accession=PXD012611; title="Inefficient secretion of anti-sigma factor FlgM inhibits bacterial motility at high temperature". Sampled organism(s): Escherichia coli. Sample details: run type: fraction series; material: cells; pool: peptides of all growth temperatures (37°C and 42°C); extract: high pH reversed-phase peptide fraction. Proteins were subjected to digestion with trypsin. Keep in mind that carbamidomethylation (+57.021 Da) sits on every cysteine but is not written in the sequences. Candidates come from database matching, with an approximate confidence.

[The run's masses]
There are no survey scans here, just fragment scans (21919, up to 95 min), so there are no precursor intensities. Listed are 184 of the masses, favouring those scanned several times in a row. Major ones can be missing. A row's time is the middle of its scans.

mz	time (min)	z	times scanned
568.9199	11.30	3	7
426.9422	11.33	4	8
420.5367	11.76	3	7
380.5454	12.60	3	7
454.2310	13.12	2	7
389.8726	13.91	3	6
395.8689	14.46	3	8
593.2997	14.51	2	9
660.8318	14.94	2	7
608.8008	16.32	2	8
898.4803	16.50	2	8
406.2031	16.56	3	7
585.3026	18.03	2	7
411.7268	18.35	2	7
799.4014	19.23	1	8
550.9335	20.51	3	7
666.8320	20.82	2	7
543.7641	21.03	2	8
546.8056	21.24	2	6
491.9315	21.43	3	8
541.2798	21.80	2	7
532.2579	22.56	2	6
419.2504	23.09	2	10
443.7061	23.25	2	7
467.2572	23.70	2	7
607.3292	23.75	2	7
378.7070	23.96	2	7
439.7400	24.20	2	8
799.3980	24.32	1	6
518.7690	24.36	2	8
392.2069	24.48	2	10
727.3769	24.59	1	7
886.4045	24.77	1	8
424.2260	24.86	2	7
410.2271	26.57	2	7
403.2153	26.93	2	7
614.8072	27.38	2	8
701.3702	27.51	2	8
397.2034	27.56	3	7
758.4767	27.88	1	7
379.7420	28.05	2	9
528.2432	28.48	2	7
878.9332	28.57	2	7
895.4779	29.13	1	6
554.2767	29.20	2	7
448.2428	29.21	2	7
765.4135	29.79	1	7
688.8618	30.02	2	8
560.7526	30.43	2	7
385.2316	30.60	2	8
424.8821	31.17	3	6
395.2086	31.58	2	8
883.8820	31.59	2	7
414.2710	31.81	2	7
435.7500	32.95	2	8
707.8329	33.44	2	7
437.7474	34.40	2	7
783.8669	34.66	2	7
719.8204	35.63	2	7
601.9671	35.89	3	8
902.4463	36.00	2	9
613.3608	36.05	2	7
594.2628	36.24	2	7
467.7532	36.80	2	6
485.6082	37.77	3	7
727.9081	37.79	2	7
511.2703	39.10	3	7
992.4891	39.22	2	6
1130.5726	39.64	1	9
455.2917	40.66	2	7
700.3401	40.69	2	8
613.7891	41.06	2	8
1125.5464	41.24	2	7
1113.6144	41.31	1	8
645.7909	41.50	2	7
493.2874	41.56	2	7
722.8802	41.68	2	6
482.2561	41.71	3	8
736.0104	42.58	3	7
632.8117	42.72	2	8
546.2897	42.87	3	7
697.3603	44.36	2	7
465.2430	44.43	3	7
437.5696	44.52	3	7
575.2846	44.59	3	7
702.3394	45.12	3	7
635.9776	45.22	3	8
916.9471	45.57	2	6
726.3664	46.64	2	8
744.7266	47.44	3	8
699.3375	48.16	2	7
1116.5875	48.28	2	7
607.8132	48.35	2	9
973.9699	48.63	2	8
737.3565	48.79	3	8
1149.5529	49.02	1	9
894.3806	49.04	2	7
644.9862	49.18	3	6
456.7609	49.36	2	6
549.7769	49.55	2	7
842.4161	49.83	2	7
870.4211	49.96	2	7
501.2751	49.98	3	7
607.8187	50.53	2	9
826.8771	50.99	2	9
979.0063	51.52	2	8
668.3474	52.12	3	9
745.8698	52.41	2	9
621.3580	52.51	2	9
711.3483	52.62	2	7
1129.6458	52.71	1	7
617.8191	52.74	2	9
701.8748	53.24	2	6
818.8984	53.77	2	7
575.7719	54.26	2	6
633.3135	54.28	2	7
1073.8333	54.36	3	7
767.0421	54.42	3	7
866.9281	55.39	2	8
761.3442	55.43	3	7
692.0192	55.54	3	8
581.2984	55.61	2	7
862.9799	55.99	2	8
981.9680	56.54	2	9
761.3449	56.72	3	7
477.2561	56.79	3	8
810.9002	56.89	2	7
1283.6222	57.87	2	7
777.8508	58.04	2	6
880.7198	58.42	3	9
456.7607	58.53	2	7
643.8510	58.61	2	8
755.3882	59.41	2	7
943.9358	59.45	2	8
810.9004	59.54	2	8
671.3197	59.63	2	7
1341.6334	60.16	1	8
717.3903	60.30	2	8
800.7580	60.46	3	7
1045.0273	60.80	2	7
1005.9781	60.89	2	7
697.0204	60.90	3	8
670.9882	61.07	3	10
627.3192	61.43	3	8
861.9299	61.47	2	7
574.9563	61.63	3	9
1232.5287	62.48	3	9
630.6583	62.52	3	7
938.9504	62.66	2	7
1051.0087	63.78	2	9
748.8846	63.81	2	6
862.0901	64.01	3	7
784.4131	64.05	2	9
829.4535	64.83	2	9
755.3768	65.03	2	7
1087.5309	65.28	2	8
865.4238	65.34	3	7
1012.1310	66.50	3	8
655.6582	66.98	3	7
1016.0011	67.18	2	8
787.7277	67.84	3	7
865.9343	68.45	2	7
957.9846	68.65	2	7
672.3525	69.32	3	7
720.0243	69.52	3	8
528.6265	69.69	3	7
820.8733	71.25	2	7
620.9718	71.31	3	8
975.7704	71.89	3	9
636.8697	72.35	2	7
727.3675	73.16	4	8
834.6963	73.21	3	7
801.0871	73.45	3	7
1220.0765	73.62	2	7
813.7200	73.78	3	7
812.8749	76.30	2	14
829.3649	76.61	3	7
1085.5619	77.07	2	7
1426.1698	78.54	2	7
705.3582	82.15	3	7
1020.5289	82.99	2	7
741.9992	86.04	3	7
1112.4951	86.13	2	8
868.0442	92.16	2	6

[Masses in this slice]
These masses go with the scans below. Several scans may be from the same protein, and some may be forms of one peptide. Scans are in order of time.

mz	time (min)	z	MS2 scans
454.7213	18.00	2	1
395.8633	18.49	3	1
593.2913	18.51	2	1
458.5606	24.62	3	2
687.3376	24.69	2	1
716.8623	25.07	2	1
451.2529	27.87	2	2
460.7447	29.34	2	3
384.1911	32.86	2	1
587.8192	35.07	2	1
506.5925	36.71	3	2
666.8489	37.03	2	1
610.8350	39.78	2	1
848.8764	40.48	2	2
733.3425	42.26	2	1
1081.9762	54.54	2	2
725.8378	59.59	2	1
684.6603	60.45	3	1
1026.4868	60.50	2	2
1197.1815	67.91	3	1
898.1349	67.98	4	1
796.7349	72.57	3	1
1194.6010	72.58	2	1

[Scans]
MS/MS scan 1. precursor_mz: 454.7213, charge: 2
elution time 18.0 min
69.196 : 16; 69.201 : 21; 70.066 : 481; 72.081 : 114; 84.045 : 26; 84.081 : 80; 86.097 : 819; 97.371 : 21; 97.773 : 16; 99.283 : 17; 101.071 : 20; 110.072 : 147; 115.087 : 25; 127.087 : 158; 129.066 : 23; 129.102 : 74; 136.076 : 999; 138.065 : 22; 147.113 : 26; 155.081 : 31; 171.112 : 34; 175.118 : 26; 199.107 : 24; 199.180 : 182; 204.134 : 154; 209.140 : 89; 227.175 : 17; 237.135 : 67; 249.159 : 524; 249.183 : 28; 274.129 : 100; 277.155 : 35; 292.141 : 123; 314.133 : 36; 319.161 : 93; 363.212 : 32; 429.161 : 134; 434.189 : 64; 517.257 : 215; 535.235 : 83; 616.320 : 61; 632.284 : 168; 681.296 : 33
Proposed peptide: YLPTDN(deam)GK (fairly confident, 90%)
Labelled peaks: 70.07 [immonium P] | 84.08 [immonium K-17] | 86.10 [immonium L/I] | 129.10 [y1-18] | 136.08 [immonium Y] | 147.11 [y1] | 171.11 [internal-PT-28] | 199.11 [internal-PT] | 204.13 [y2] | 249.16 [a2] | 277.16 [b2] | 314.13 [internal-PTD] | 319.16 [y3] | 429.16 [internal-PTDN(deam)] | 434.19 [y4] | 535.24 [y5] | 632.28 [y6]

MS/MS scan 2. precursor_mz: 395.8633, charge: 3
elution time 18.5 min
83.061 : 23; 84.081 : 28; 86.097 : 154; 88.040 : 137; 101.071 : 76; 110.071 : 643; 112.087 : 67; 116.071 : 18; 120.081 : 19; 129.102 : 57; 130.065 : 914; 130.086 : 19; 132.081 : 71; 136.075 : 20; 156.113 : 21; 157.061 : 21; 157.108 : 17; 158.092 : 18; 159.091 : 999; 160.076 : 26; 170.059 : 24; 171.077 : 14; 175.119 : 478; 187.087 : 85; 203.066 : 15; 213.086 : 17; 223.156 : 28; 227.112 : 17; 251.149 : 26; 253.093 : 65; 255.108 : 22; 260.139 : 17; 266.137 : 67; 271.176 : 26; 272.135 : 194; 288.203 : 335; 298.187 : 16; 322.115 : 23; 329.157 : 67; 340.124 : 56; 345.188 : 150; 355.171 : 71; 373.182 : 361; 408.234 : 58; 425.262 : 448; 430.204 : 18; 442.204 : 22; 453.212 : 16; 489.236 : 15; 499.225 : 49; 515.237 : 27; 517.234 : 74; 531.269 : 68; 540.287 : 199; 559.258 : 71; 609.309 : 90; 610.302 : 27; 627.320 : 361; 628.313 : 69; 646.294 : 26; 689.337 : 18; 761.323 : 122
Proposed peptide: RDTWSDHIR (confident, 99%)
Labelled peaks: 86.10 [immonium L/I] | 88.04 [immonium D] | 110.07 [immonium H] | 112.09 [immonium R-17] | 157.11 [y1-18] | 158.09 [y1-17] | 159.09 [immonium W] | 175.12 [y1] | 203.07 [internal-SD] | 223.16 [internal-HI-28] | 251.15 [internal-HI] | 253.09 [internal-DH] | 255.11 [b2-17] | 271.18 [y2-17] | 272.14 [b2] | 288.20 [y2] | 322.12 [internal-SDH-18] | 340.12 [internal-SDH] | 345.19 [a3] | 355.17 [b3-18] | 373.18 [b3] | 408.23 [y3-17] | 425.26 [y3] | 453.21 [internal-SDHI] | 515.24 [y8^2+] | 531.27 [a4] | 540.29 [y4] | 559.26 [b4] | 609.31 [y5-18] | 627.32 [y5] | 646.29 [b5] | 761.32 [b6]

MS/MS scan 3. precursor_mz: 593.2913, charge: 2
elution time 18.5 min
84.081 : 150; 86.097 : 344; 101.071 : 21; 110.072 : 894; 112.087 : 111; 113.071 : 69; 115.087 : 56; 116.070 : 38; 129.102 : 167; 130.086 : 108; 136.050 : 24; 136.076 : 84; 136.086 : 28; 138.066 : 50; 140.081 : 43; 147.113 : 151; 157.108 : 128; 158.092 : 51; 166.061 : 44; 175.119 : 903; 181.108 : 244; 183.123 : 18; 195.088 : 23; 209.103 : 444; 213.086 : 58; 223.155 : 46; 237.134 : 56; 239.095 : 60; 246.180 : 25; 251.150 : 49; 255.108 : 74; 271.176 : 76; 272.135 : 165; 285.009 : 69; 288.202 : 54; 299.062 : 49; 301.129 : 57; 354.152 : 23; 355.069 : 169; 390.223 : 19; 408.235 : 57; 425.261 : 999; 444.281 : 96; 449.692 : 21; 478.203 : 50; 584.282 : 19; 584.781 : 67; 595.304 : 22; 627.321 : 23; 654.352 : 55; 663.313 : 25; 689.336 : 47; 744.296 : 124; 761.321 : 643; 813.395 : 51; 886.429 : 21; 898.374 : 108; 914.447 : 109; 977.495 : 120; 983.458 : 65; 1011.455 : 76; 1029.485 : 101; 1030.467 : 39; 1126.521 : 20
The same neutral mass as scan 2, in a different charge state and at about the same time. Shared peaks include that scan's b2, b6, y1, y2, y3 and y5.
Proposed peptide: RDTWSDHIR (confident, 99%)
Labelled peaks: 86.10 [immonium L/I] | 110.07 [immonium H] | 112.09 [immonium R-17] | 157.11 [y1-18] | 158.09 [y1-17] | 175.12 [y1] | 223.16 [internal-HI-28] | 251.15 [internal-HI] | 255.11 [b2-17] | 271.18 [y2-17] | 272.14 [b2] | 288.20 [y2] | 408.24 [y3-17] | 425.26 [y3] | 449.69 [b7^2+] | 584.28 [parent-18^2+] | 584.78 [parent-17^2+] | 627.32 [y5] | 744.30 [b6-17] | 761.32 [b6] | 813.40 [y6] | 898.37 [b7] | 914.45 [y7] | 1011.46 [b8]

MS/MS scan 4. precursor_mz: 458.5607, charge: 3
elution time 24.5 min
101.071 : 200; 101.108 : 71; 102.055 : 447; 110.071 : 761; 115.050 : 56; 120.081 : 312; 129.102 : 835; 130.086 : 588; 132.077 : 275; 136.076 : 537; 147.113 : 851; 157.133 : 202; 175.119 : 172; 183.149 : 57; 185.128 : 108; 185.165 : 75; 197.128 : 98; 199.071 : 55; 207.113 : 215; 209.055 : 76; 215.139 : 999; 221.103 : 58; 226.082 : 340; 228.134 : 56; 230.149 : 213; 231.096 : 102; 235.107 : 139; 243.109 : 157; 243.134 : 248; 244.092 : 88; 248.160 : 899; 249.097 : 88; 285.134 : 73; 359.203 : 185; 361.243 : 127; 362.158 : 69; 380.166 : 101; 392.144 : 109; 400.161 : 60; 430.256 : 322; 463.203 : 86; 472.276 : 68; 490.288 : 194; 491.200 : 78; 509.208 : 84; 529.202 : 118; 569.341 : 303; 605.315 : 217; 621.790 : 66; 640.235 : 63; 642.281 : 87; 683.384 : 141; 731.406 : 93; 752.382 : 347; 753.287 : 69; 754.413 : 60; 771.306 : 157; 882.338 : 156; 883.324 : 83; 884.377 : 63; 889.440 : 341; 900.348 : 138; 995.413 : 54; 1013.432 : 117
Proposed peptide: LENQHFDEITK (confident, 99%)
Labelled peaks: 101.07 [immonium Q] | 101.11 [immonium K] | 102.06 [immonium E] | 110.07 [immonium H] | 120.08 [immonium F] | 129.10 [y1-18] | 130.09 [y1-17] | 147.11 [y1] | 215.14 [a2] | 226.08 [internal-EN-18] | 230.15 [y2-18] | 243.11 [internal-NQ] | 243.13 [b2] | 244.09 [internal-EN] | 248.16 [y2] | 285.13 [internal-HF] | 361.24 [y3] | 380.17 [internal-NQH] | 392.14 [internal-FDE] | 400.16 [internal-HFD] | 472.28 [y4-18] | 490.29 [y4] | 509.21 [internal-ENQH] | 529.20 [internal-HFDE] | 605.32 [y5] | 621.79 [y10-18^2+] | 752.38 [y6] | 889.44 [y7] | 995.41 [b8-18] | 1013.43 [b8]

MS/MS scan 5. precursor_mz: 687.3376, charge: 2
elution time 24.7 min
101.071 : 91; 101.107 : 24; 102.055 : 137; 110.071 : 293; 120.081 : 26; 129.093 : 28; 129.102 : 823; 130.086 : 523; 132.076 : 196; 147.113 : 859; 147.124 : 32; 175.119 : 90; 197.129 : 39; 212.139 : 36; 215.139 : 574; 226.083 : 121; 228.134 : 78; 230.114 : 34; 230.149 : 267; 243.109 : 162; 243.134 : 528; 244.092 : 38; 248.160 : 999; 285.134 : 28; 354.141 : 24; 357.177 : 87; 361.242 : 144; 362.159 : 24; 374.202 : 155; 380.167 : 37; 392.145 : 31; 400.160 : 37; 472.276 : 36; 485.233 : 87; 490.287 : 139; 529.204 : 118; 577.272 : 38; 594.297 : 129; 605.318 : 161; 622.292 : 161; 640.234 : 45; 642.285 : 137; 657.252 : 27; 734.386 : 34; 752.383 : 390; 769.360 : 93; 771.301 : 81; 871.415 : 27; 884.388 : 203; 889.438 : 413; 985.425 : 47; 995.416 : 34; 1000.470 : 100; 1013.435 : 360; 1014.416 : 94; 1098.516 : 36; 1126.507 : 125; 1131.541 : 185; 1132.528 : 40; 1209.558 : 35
The same neutral mass as scan 4, at another charge and at about the same time. The peaks in common include scan 4's b8, y1, y2, y3, y4, y5, y6 and y7.
Proposed peptide: LENQHFDEITK (confident, 99%)
Labelled peaks: 101.07 [immonium Q] | 101.11 [immonium K] | 102.06 [immonium E] | 110.07 [immonium H] | 120.08 [immonium F] | 129.10 [y1-18] | 130.09 [y1-17] | 147.11 [y1] | 215.14 [a2] | 226.08 [internal-EN-18] | 230.15 [y2-18] | 243.11 [internal-NQ] | 243.13 [b2] | 244.09 [internal-EN] | 248.16 [y2] | 285.13 [internal-HF] | 357.18 [b3] | 361.24 [y3] | 380.17 [internal-NQH] | 392.15 [internal-FDE] | 400.16 [internal-HFD] | 472.28 [y4-18] | 485.23 [b4] | 490.29 [y4] | 529.20 [internal-HFDE] | 594.30 [a5] | 605.32 [y5] | 622.29 [b5] | 752.38 [y6] | 769.36 [b6] | 884.39 [b7] | 889.44 [y7] | 995.42 [b8-18] | 1000.47 [y8-17] | 1013.44 [b8] | 1098.52 [a9] | 1126.51 [b9] | 1131.54 [y9] | 1209.56 [b10-18]

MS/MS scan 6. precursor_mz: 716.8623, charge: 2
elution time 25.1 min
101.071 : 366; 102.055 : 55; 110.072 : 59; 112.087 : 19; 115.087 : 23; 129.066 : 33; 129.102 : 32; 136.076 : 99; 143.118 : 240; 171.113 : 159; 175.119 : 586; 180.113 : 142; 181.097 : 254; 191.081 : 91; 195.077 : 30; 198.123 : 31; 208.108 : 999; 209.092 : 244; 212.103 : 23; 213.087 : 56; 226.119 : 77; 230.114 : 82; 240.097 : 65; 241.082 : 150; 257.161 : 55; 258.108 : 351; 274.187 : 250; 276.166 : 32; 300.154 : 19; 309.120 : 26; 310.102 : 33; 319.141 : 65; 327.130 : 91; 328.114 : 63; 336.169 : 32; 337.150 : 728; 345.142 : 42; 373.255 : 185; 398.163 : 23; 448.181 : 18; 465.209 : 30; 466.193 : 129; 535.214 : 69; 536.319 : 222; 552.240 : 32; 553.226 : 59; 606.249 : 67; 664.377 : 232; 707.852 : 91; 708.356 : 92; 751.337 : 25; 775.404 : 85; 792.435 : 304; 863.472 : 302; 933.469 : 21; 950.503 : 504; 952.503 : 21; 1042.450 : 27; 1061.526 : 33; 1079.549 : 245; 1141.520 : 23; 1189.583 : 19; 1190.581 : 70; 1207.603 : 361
Proposed peptide: QPQESAQQYVVR (confident, 99%)
Labelled peaks: 101.07 [a1] | 102.06 [immonium E] | 112.09 [immonium R-17] | 136.08 [immonium Y] | 175.12 [y1] | 198.12 [a2] | 208.11 [b2-18] | 209.09 [b2-17] | 226.12 [b2] | 230.11 [internal-QE-28] | 240.10 [internal-QE-18] | 257.16 [y2-17] | 258.11 [internal-QE] | 274.19 [y2] | 327.13 [internal-QES-18] | 336.17 [b3-18] | 337.15 [b3-17] | 345.14 [internal-QES] | 373.26 [y3] | 465.21 [b4-18] | 466.19 [b4-17] | 536.32 [y4] | 552.24 [b5-18] | 553.23 [b5-17] | 664.38 [y5] | 707.85 [parent-18^2+] | 708.36 [parent-18^2+ isotope] | 751.34 [b7-18] | 775.40 [y6-17] | 792.44 [y6] | 863.47 [y7] | 933.47 [y8-17] | 950.50 [y8] | 1042.45 [b9-18] | 1079.55 [y9] | 1141.52 [b10-18] | 1190.58 [y10-17] | 1207.60 [y10]

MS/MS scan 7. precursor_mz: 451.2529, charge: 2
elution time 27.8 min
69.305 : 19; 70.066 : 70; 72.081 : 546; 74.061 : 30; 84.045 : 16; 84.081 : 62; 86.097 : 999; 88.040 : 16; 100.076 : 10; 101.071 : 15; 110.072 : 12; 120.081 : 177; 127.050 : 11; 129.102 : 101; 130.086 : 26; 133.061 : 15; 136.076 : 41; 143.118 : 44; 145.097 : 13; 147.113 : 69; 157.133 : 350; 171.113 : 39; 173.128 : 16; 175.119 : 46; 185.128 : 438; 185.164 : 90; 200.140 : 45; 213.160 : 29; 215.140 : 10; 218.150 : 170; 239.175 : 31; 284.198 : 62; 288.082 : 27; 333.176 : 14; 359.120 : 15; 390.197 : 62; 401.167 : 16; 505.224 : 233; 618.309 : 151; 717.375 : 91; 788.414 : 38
Proposed peptide: LAVLN(deam)GDAK (confident, 99%)
Labelled peaks: 72.08 [immonium V] | 84.08 [immonium K-17] | 86.10 [immonium L/I] | 88.04 [immonium D] | 129.10 [y1-18] | 130.09 [y1-17] | 143.12 [internal-AV-28] | 147.11 [y1] | 157.13 [a2] | 171.11 [internal-AV] | 185.13 [b2] | 185.16 [internal-VL-28] | 200.14 [y2-18] | 213.16 [internal-VL] | 218.15 [y2] | 284.20 [b3] | 288.08 [internal-N(deam)GD] | 333.18 [y3] | 359.12 [internal-N(deam)GDA] | 390.20 [y4] | 401.17 [internal-LN(deam)GD] | 505.22 [y5] | 618.31 [y6] | 717.38 [y7] | 788.41 [y8]

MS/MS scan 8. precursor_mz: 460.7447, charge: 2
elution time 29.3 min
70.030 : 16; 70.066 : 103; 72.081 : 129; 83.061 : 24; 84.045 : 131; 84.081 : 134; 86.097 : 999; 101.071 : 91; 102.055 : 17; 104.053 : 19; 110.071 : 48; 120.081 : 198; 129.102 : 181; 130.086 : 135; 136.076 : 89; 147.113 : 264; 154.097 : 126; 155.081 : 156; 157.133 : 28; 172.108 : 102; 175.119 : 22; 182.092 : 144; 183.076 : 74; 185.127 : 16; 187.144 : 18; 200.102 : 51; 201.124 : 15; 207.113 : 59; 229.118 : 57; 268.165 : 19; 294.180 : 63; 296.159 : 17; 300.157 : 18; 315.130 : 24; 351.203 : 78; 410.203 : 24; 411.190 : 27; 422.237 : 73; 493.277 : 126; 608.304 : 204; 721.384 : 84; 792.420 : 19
Proposed peptide: QALDAAGFK (confident, 99%)
Labelled peaks: 84.05 [immonium Q-17] | 84.08 [immonium K-17] | 86.10 [immonium L/I] | 101.07 [a1] | 120.08 [immonium F] | 129.10 [y1-18] | 130.09 [y1-17] | 147.11 [y1] | 157.13 [internal-AL-28] | 172.11 [a2] | 182.09 [b2-18] | 183.08 [b2-17] | 185.13 [internal-AL] | 200.10 [b2] | 201.12 [internal-LD-28] | 229.12 [internal-LD] | 294.18 [y2] | 296.16 [b3-17] | 300.16 [internal-ALD] | 315.13 [internal-DAAG] | 351.20 [y3] | 410.20 [b4-18] | 411.19 [b4-17] | 422.24 [y4] | 493.28 [y5] | 608.30 [y6] | 721.38 [y7] | 792.42 [y8]

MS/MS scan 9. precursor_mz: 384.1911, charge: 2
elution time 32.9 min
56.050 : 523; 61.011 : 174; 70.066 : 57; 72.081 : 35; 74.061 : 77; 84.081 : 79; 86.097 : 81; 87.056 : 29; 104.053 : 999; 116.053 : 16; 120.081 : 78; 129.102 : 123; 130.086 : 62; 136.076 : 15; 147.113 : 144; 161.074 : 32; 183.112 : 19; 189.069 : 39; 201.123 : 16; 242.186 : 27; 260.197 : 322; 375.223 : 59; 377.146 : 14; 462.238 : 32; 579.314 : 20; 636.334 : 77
Proposed peptide: MGGFN(deam)LK (confident, 99%)
Labelled peaks: 84.08 [immonium K-17] | 86.10 [immonium L/I] | 104.05 [immonium M] | 120.08 [immonium F] | 129.10 [y1-18] | 130.09 [y1-17] | 147.11 [y1] | 161.07 [a2] | 189.07 [b2] | 242.19 [y2-18] | 260.20 [y2] | 375.22 [y3] | 377.15 [internal-GGFN(deam)] | 579.31 [y5] | 636.33 [y6]

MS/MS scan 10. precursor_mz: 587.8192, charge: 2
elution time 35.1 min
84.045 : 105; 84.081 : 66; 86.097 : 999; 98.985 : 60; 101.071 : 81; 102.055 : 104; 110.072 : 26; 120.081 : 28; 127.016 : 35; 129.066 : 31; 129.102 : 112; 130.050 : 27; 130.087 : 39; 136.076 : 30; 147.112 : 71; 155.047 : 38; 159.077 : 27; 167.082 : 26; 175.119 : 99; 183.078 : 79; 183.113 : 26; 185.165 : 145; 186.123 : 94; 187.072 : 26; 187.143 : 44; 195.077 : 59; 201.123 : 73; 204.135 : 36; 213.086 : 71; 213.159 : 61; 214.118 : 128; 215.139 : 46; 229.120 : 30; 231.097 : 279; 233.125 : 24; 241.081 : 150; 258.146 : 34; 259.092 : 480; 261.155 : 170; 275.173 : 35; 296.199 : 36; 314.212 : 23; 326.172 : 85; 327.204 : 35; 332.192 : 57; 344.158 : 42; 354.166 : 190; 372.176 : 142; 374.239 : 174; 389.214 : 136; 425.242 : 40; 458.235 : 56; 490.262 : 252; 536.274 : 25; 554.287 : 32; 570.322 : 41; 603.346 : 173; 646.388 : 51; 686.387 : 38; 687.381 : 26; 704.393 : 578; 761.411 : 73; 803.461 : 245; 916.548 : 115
Proposed peptide: EELVTLTGGQK (confident, 99%)
Labelled peaks: 84.05 [immonium E-18] | 84.08 [immonium K-17] | 86.10 [immonium L/I] | 101.07 [immonium Q] | 102.06 [a1] | 129.10 [y1-18] | 130.09 [y1-17] | 147.11 [y1] | 159.08 [internal-TG] | 183.11 [internal-VT-18] | 185.17 [internal-LV-28] | 187.14 [internal-TL-28] | 201.12 [internal-VT] | 213.16 [internal-LV] | 215.14 [internal-TL] | 231.10 [a2] | 241.08 [b2-18] | 258.15 [y2-17] | 259.09 [b2] | 275.17 [y2] | 332.19 [y3] | 344.16 [internal-TGGQ] | 354.17 [b3-18] | 372.18 [b3] | 389.21 [y4] | 490.26 [y5] | 554.29 [b5-18] | 603.35 [y6] | 686.39 [y7-18] | 704.39 [y7] | 803.46 [y8] | 916.55 [y9]

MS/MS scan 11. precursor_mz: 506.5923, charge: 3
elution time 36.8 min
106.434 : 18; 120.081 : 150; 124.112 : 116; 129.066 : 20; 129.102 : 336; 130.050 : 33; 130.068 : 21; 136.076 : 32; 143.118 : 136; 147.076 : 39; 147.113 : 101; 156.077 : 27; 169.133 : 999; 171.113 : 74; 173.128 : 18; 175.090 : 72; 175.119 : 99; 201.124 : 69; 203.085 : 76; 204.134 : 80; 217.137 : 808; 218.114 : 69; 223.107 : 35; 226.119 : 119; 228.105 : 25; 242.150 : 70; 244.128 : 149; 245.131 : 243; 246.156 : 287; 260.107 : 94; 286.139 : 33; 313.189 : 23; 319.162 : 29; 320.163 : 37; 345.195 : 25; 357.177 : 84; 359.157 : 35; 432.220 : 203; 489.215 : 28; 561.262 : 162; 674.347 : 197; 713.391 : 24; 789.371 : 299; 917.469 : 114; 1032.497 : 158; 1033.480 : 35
Proposed peptide: not identified

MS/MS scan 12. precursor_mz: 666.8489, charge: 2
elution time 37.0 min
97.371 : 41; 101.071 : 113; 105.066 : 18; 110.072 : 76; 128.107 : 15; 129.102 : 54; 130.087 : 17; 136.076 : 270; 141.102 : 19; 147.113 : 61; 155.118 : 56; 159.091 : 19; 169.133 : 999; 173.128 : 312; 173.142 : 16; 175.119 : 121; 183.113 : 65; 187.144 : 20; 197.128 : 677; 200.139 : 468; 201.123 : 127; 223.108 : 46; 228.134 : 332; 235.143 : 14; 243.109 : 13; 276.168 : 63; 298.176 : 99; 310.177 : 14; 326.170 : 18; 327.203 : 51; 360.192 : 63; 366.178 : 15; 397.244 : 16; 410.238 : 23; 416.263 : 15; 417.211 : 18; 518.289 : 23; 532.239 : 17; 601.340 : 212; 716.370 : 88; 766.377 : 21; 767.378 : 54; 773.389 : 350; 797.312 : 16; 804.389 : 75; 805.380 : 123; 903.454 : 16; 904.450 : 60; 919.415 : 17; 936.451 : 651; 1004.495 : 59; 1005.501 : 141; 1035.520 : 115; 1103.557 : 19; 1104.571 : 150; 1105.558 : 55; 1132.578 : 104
Proposed peptide: no peptide assigned

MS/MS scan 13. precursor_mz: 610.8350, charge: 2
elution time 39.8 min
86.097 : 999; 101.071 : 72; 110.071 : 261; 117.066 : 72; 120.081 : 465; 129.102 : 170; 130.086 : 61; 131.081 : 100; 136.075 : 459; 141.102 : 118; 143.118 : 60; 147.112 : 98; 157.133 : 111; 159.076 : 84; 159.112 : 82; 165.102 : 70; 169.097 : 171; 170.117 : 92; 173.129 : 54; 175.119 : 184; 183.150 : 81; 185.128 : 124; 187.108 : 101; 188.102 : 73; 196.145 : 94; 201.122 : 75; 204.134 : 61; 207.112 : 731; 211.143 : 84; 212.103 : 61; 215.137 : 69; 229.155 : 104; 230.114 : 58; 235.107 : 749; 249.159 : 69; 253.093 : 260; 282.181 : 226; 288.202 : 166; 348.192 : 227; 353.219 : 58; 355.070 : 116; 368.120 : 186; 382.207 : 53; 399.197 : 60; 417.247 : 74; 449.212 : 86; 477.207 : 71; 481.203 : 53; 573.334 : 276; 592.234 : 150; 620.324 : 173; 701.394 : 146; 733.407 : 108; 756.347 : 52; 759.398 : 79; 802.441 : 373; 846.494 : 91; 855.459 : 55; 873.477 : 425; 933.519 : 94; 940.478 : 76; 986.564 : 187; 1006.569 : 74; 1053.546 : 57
Proposed peptide: AYLATQGVEIR (confident, 99%)
Labelled peaks: 86.10 [immonium L/I] | 101.07 [immonium Q] | 136.08 [immonium Y] | 157.13 [internal-LA-28] | 175.12 [y1] | 185.13 [internal-LA] | 207.11 [a2] | 212.10 [internal-TQ-18] | 230.11 [internal-TQ] | 235.11 [b2] | 288.20 [y2] | 348.19 [b3] | 417.25 [y3] | 573.33 [y5] | 701.39 [y6] | 802.44 [y7] | 873.48 [y8] | 986.56 [y9]

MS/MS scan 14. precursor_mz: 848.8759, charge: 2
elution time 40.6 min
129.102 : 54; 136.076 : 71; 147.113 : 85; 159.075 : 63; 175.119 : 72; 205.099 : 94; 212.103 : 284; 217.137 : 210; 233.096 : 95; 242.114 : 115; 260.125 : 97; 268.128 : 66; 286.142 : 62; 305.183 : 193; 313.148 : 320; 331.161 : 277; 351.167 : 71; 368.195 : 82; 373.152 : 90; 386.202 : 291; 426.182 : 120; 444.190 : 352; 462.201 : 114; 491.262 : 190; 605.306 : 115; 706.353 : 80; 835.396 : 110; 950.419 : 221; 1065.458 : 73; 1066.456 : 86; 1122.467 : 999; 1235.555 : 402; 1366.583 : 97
Proposed peptide: ASATMIGDDETNWGTK (confident, 99%)
Labelled peaks: 129.10 [y1-18] | 147.11 [y1] | 159.08 [b2] | 205.10 [internal-TM-28] | 212.10 [b3-18] | 233.10 [internal-TM] | 242.11 [internal-SAT-18] | 260.13 [internal-SAT] | 286.14 [internal-IGD] | 305.18 [y3] | 313.15 [b4-18] | 331.16 [b4] | 444.19 [b5-18] | 462.20 [b5] | 491.26 [y4] | 605.31 [y5] | 706.35 [y6] | 835.40 [y7] | 950.42 [y8] | 1065.46 [y9] | 1066.46 [y9 isotope] | 1122.47 [y10] | 1235.56 [y11] | 1366.58 [y12]

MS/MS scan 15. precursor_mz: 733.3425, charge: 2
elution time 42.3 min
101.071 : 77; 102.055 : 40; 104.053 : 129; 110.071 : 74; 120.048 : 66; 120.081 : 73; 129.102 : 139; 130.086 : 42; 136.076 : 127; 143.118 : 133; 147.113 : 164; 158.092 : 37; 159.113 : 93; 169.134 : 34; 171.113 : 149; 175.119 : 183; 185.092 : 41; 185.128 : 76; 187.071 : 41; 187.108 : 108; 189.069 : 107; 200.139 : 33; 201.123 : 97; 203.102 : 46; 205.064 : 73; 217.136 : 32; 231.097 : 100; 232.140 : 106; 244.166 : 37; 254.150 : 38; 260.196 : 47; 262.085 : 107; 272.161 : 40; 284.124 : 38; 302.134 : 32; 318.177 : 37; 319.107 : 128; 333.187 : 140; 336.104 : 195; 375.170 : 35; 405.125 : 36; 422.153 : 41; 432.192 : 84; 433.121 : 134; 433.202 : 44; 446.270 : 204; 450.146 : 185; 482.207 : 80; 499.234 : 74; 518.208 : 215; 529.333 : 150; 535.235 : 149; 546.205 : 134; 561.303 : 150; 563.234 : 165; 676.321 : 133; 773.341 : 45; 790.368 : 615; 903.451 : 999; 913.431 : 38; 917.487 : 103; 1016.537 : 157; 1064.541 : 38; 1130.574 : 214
Proposed peptide: MGM(ox)NIINDDITGR (tentative, 50%) / M(ox)GMNIINDDITGR (tentative, 45%)
The doubt is over which residue is modified.
Labelled peaks for the leading candidate: 104.05 [immonium M] | 158.09 [y1-17] | 175.12 [y1] | 189.07 [b2] | 205.06 [internal-GM(ox)] | 232.14 [y2] | 254.15 [internal-ITG-18] | 262.09 [internal-M(ox)N] | 272.16 [internal-ITG] | 319.11 [internal-GM(ox)N] | 333.19 [y3] | 336.10 [b3] | 375.17 [internal-M(ox)NI] | 422.15 [a4] | 432.19 [internal-GM(ox)NI] | 433.12 [b4-17] | 446.27 [y4] | 450.15 [b4] | 499.23 [b5-64] | 535.24 [a5] | 546.21 [b5-17] | 561.30 [y5] | 563.23 [b5] | 676.32 [b6] | 773.34 [b7-17] | 790.37 [b7] | 903.45 [y8] | 1016.54 [y9] | 1130.57 [y10]

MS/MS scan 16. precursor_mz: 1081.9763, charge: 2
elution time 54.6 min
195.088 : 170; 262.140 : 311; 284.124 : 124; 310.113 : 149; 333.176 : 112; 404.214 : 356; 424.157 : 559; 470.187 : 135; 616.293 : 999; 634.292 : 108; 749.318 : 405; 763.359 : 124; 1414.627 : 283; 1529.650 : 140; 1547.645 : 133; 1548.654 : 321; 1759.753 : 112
Proposed peptide: HGDNPLN(deam)GYSICAFPDAADK (confident, 99%)
Labelled peaks: 195.09 [b2] | 262.14 [y2] | 284.12 [internal-PDA] | 310.11 [b3] | 333.18 [y3] | 404.21 [y4] | 424.16 [b4] | 470.19 [internal-PDAAD] | 616.29 [y6] | 634.29 [b6] | 749.32 [b7] | 763.36 [y7] | 1414.63 [y13] | 1529.65 [y14] | 1547.65 [b14] | 1759.75 [b16]

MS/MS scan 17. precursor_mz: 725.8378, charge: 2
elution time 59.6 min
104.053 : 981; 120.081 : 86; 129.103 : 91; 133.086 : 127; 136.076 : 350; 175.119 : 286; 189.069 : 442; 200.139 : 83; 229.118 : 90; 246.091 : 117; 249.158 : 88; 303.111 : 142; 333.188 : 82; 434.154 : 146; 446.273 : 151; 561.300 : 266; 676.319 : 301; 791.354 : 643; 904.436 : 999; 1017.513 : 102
Proposed peptide: MGMNIIN(deam)DDITGR (confident, 99%)
Labelled peaks: 104.05 [immonium M] | 175.12 [y1] | 189.07 [b2] | 229.12 [internal-IN(deam)] | 246.09 [internal-MN] | 303.11 [internal-GMN] | 333.19 [y3] | 434.15 [b4] | 446.27 [y4] | 561.30 [y5] | 676.32 [y6] | 791.35 [y7] | 904.44 [y8] | 1017.51 [y9]

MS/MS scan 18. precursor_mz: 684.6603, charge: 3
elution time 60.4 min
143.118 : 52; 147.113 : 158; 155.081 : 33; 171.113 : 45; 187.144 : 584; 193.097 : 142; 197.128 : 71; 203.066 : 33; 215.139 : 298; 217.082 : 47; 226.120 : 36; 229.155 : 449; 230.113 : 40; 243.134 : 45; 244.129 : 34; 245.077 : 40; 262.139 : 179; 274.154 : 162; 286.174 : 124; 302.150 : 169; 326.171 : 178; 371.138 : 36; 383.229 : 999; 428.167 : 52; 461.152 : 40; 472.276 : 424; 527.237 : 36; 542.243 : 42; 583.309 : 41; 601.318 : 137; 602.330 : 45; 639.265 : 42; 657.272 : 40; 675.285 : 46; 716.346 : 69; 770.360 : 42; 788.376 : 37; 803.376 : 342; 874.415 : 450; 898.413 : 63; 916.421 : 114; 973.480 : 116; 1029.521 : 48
Proposed peptide: TLTDEDIAGYVASDEPLDK (confident, 99%)
Labelled peaks: 143.12 [internal-VA-28] | 147.11 [y1] | 171.11 [internal-VA] | 187.14 [a2] | 197.13 [b2-18] | 203.07 [internal-SD] | 215.14 [b2] | 217.08 [internal-TD] | 244.13 [y2-18] | 245.08 [internal-DE] | 262.14 [y2] | 326.17 [internal-PLD] | 461.15 [internal-TDED] | 472.28 [y4] | 542.24 [b5-18] | 583.31 [y5-18] | 601.32 [y5] | 657.27 [b6-18] | 675.29 [b6] | 716.35 [y6] | 770.36 [b7-18] | 803.38 [y7] | 874.42 [y8] | 898.41 [b9-18] | 916.42 [b9] | 973.48 [y9]

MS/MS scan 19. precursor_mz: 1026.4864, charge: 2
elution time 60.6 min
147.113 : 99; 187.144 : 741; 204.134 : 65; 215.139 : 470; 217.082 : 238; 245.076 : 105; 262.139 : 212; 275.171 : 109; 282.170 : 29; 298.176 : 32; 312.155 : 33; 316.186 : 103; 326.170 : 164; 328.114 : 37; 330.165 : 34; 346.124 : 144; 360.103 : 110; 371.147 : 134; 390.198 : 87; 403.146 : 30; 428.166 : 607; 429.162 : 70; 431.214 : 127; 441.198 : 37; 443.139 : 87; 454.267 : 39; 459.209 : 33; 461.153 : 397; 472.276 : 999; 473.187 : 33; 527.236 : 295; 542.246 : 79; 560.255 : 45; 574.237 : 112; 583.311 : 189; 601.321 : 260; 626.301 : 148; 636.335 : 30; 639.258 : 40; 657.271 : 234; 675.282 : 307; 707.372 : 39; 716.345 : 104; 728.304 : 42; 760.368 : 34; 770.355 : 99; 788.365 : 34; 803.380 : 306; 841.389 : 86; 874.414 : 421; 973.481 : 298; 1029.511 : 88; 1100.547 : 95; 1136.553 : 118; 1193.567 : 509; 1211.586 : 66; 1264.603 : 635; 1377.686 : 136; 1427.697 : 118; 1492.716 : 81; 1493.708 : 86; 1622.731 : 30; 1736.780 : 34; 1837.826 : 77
Same neutral mass as scan 18, at another charge and at about the same time. Shared peaks include that scan's y1, y2, y4, y5, y6, y7, y8 and y9.
Proposed peptide: TLTDEDIAGYVASDEPLDK (confident, 99%)
Labelled peaks: 147.11 [y1] | 187.14 [a2] | 215.14 [b2] | 217.08 [internal-TD] | 245.08 [internal-DE] | 262.14 [y2] | 298.18 [b3-18] | 312.16 [internal-LTD-18] | 316.19 [b3] | 326.17 [internal-PLD] | 328.11 [internal-TDE-18] | 330.17 [internal-LTD] | 346.12 [internal-TDE] | 360.10 [internal-DED] | 403.15 [internal-ASDE] | 429.16 [internal-SDEP] | 431.21 [b4] | 454.27 [y4-18] | 459.21 [internal-LTDE] | 461.15 [internal-TDED] | 472.28 [y4] | 473.19 [internal-DEDI] | 542.25 [b5-18] | 560.26 [b5] | 583.31 [y5-18] | 601.32 [y5] | 657.27 [b6-18] | 675.28 [b6] | 716.35 [y6] | 760.37 [a7] | 770.36 [b7-18] | 788.37 [b7] | 803.38 [y7] | 841.39 [b8-18] | 874.41 [y8] | 973.48 [y9] | 1136.55 [y10] | 1193.57 [y11] | 1264.60 [y12] | 1377.69 [y13] | 1492.72 [y14] | 1493.71 [y14 isotope] | 1736.78 [y16] | 1837.83 [y17]

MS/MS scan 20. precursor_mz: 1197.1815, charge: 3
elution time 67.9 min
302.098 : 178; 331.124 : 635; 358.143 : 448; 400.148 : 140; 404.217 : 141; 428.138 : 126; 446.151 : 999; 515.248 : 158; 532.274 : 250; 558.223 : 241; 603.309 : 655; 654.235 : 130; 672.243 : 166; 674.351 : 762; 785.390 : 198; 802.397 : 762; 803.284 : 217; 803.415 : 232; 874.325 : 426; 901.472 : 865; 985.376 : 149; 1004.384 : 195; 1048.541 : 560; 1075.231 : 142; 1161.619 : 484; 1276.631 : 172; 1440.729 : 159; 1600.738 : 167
Proposed peptide: SGADDPEMAEIAEECKQECYDLFVQAAQQEK (fairly confident, 90%)
Labelled peaks: 302.10 [internal-ADD] | 331.12 [b4] | 358.14 [internal-PEM] | 404.22 [y3] | 428.14 [b5-18] | 446.15 [b5] | 515.25 [y4-17] | 532.27 [y4] | 558.22 [internal-PEMAE] | 603.31 [y5] | 654.24 [b7-18] | 672.24 [b7] | 674.35 [y6] | 785.39 [y7-17] | 802.40 [y7] | 803.28 [b8] | 874.33 [b9] | 901.47 [y8] | 985.38 [b10-18] | 1048.54 [y9] | 1161.62 [y10] | 1276.63 [y11]

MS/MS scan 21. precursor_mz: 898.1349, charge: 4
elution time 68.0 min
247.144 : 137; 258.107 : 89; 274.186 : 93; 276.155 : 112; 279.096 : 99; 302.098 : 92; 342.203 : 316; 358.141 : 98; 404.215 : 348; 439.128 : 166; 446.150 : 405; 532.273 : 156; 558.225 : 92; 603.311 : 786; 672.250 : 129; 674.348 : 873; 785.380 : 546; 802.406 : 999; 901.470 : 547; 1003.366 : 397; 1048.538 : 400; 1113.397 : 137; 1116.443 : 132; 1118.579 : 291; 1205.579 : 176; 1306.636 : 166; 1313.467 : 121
The same neutral mass as scan 20, at another charge and at about the same time. Shared peaks include scan 20's b7, y3, y4, y5, y6, y7, y8 and y9.
Proposed peptide: SGADDPEMAEIAEECKQECYDLFVQAAQQEK (fairly confident, 90%)
Labelled peaks: 247.14 [internal-FV] | 258.11 [internal-QE] | 276.16 [y2] | 279.10 [internal-YD] | 302.10 [internal-ADD] | 358.14 [internal-PEM] | 404.22 [y3] | 439.13 [internal-CYD] | 446.15 [b5] | 532.27 [y4] | 558.23 [internal-PEMAE] | 603.31 [y5] | 672.25 [b7] | 674.35 [y6] | 785.38 [y7-17] | 802.41 [y7] | 901.47 [y8] | 1003.37 [b10] | 1048.54 [y9] | 1116.44 [b11]

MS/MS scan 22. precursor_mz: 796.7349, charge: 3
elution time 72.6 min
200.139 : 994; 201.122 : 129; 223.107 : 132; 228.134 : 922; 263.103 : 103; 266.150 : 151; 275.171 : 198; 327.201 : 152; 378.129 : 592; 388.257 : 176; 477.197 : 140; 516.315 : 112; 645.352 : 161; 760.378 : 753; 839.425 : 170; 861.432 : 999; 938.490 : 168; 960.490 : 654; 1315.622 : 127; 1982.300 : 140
Proposed peptide: NIVNDPSVVFDDIVTN(deam)EQIQK (confident, 98%)
Labelled peaks: 200.14 [a2] | 201.12 [internal-VT] | 228.13 [b2] | 263.10 [internal-FD] | 275.17 [y2] | 327.20 [b3] | 378.13 [internal-FDD] | 388.26 [y3] | 477.20 [internal-VFDD] | 516.32 [y4] | 645.35 [y5] | 760.38 [y6] | 839.43 [b8] | 861.43 [y7] | 938.49 [b9] | 960.49 [y8] | 1315.62 [b12]

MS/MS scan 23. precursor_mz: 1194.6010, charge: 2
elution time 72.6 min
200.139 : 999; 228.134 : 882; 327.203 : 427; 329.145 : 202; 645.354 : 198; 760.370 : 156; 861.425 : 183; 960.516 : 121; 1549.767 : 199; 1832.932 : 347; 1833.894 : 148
Same neutral mass as scan 22, in a different charge state and at about the same time. Recurring here: scan 22's b2, b3, y5, y6 and y7.
Proposed peptide: NIVNDPSVVFDDIVTN(deam)EQIQK (fairly confident, 90%)
Labelled peaks: 200.14 [a2] | 228.13 [b2] | 327.20 [b3] | 329.15 [internal-VND] | 645.35 [y5] | 760.37 [y6] | 861.43 [y7] | 960.52 [y8] | 1549.77 [y13] | 1832.93 [y16]

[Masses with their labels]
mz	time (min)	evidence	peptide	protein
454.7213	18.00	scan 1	YLPTDN(deam)GK	hchA
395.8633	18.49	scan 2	RDTWSDHIR	nfsA
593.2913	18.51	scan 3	RDTWSDHIR	nfsA
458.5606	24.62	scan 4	LENQHFDEITK	cyoB
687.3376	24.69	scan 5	LENQHFDEITK	cyoB
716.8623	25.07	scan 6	QPQESAQQYVVR	yhdE
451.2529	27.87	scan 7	LAVLN(deam)GDAK	yceD
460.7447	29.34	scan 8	QALDAAGFK	hemB
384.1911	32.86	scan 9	MGGFN(deam)LK	ompX
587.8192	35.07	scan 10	EELVTLTGGQK	nfsA
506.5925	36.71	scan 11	not assigned	-
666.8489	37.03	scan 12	not assigned	-
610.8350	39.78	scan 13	AYLATQGVEIR	hisF
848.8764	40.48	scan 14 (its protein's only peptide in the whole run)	ASATMIGDDETNWGTK	yidQ (rests on one peptide)
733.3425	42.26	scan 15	MGM(ox)NIINDDITGR (site uncertain)	hchA
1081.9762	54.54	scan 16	HGDNPLN(deam)GYSICAFPDAADK	hchA
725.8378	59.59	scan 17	MGMNIIN(deam)DDITGR	hchA
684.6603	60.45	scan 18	TLTDEDIAGYVASDEPLDK	yhdE
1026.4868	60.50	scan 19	TLTDEDIAGYVASDEPLDK	yhdE
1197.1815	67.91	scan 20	SGADDPEMAEIAEECKQECYDLFVQAAQQEK	nrdB
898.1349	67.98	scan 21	SGADDPEMAEIAEECKQECYDLFVQAAQQEK	nrdB
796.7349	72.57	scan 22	NIVNDPSVVFDDIVTN(deam)EQIQK	nrdB
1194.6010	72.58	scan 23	NIVNDPSVVFDDIVTN(deam)EQIQK	nrdB

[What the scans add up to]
- Scans 1, 15, 16 and 17: 3 peptides of Protein/nucleic acid deglycase HchA (hchA, Q8XB78). These scans cover residues 60-67, 196-215 and 238-250 of its 283 residues.
- Scans 2, 3 and 10: 2 peptides of Oxygen-insensitive NADPH nitroreductase (nfsA, P17117). These scans cover residues 58-68 and 209-217 of its 240 residues.
- Scans 6, 18 and 19: 2 peptides of dTTP/UTP pyrophosphatase (yhdE, P25536). These scans cover residues 36-47 and 128-146 of its 197 residues.
- Scans 20, 21, 22 and 23: 2 peptides of Ribonucleoside-diphosphate reductase 1 subunit beta (nrdB, P69925). These scans cover residues 129-149 and 255-285 of its 376 residues.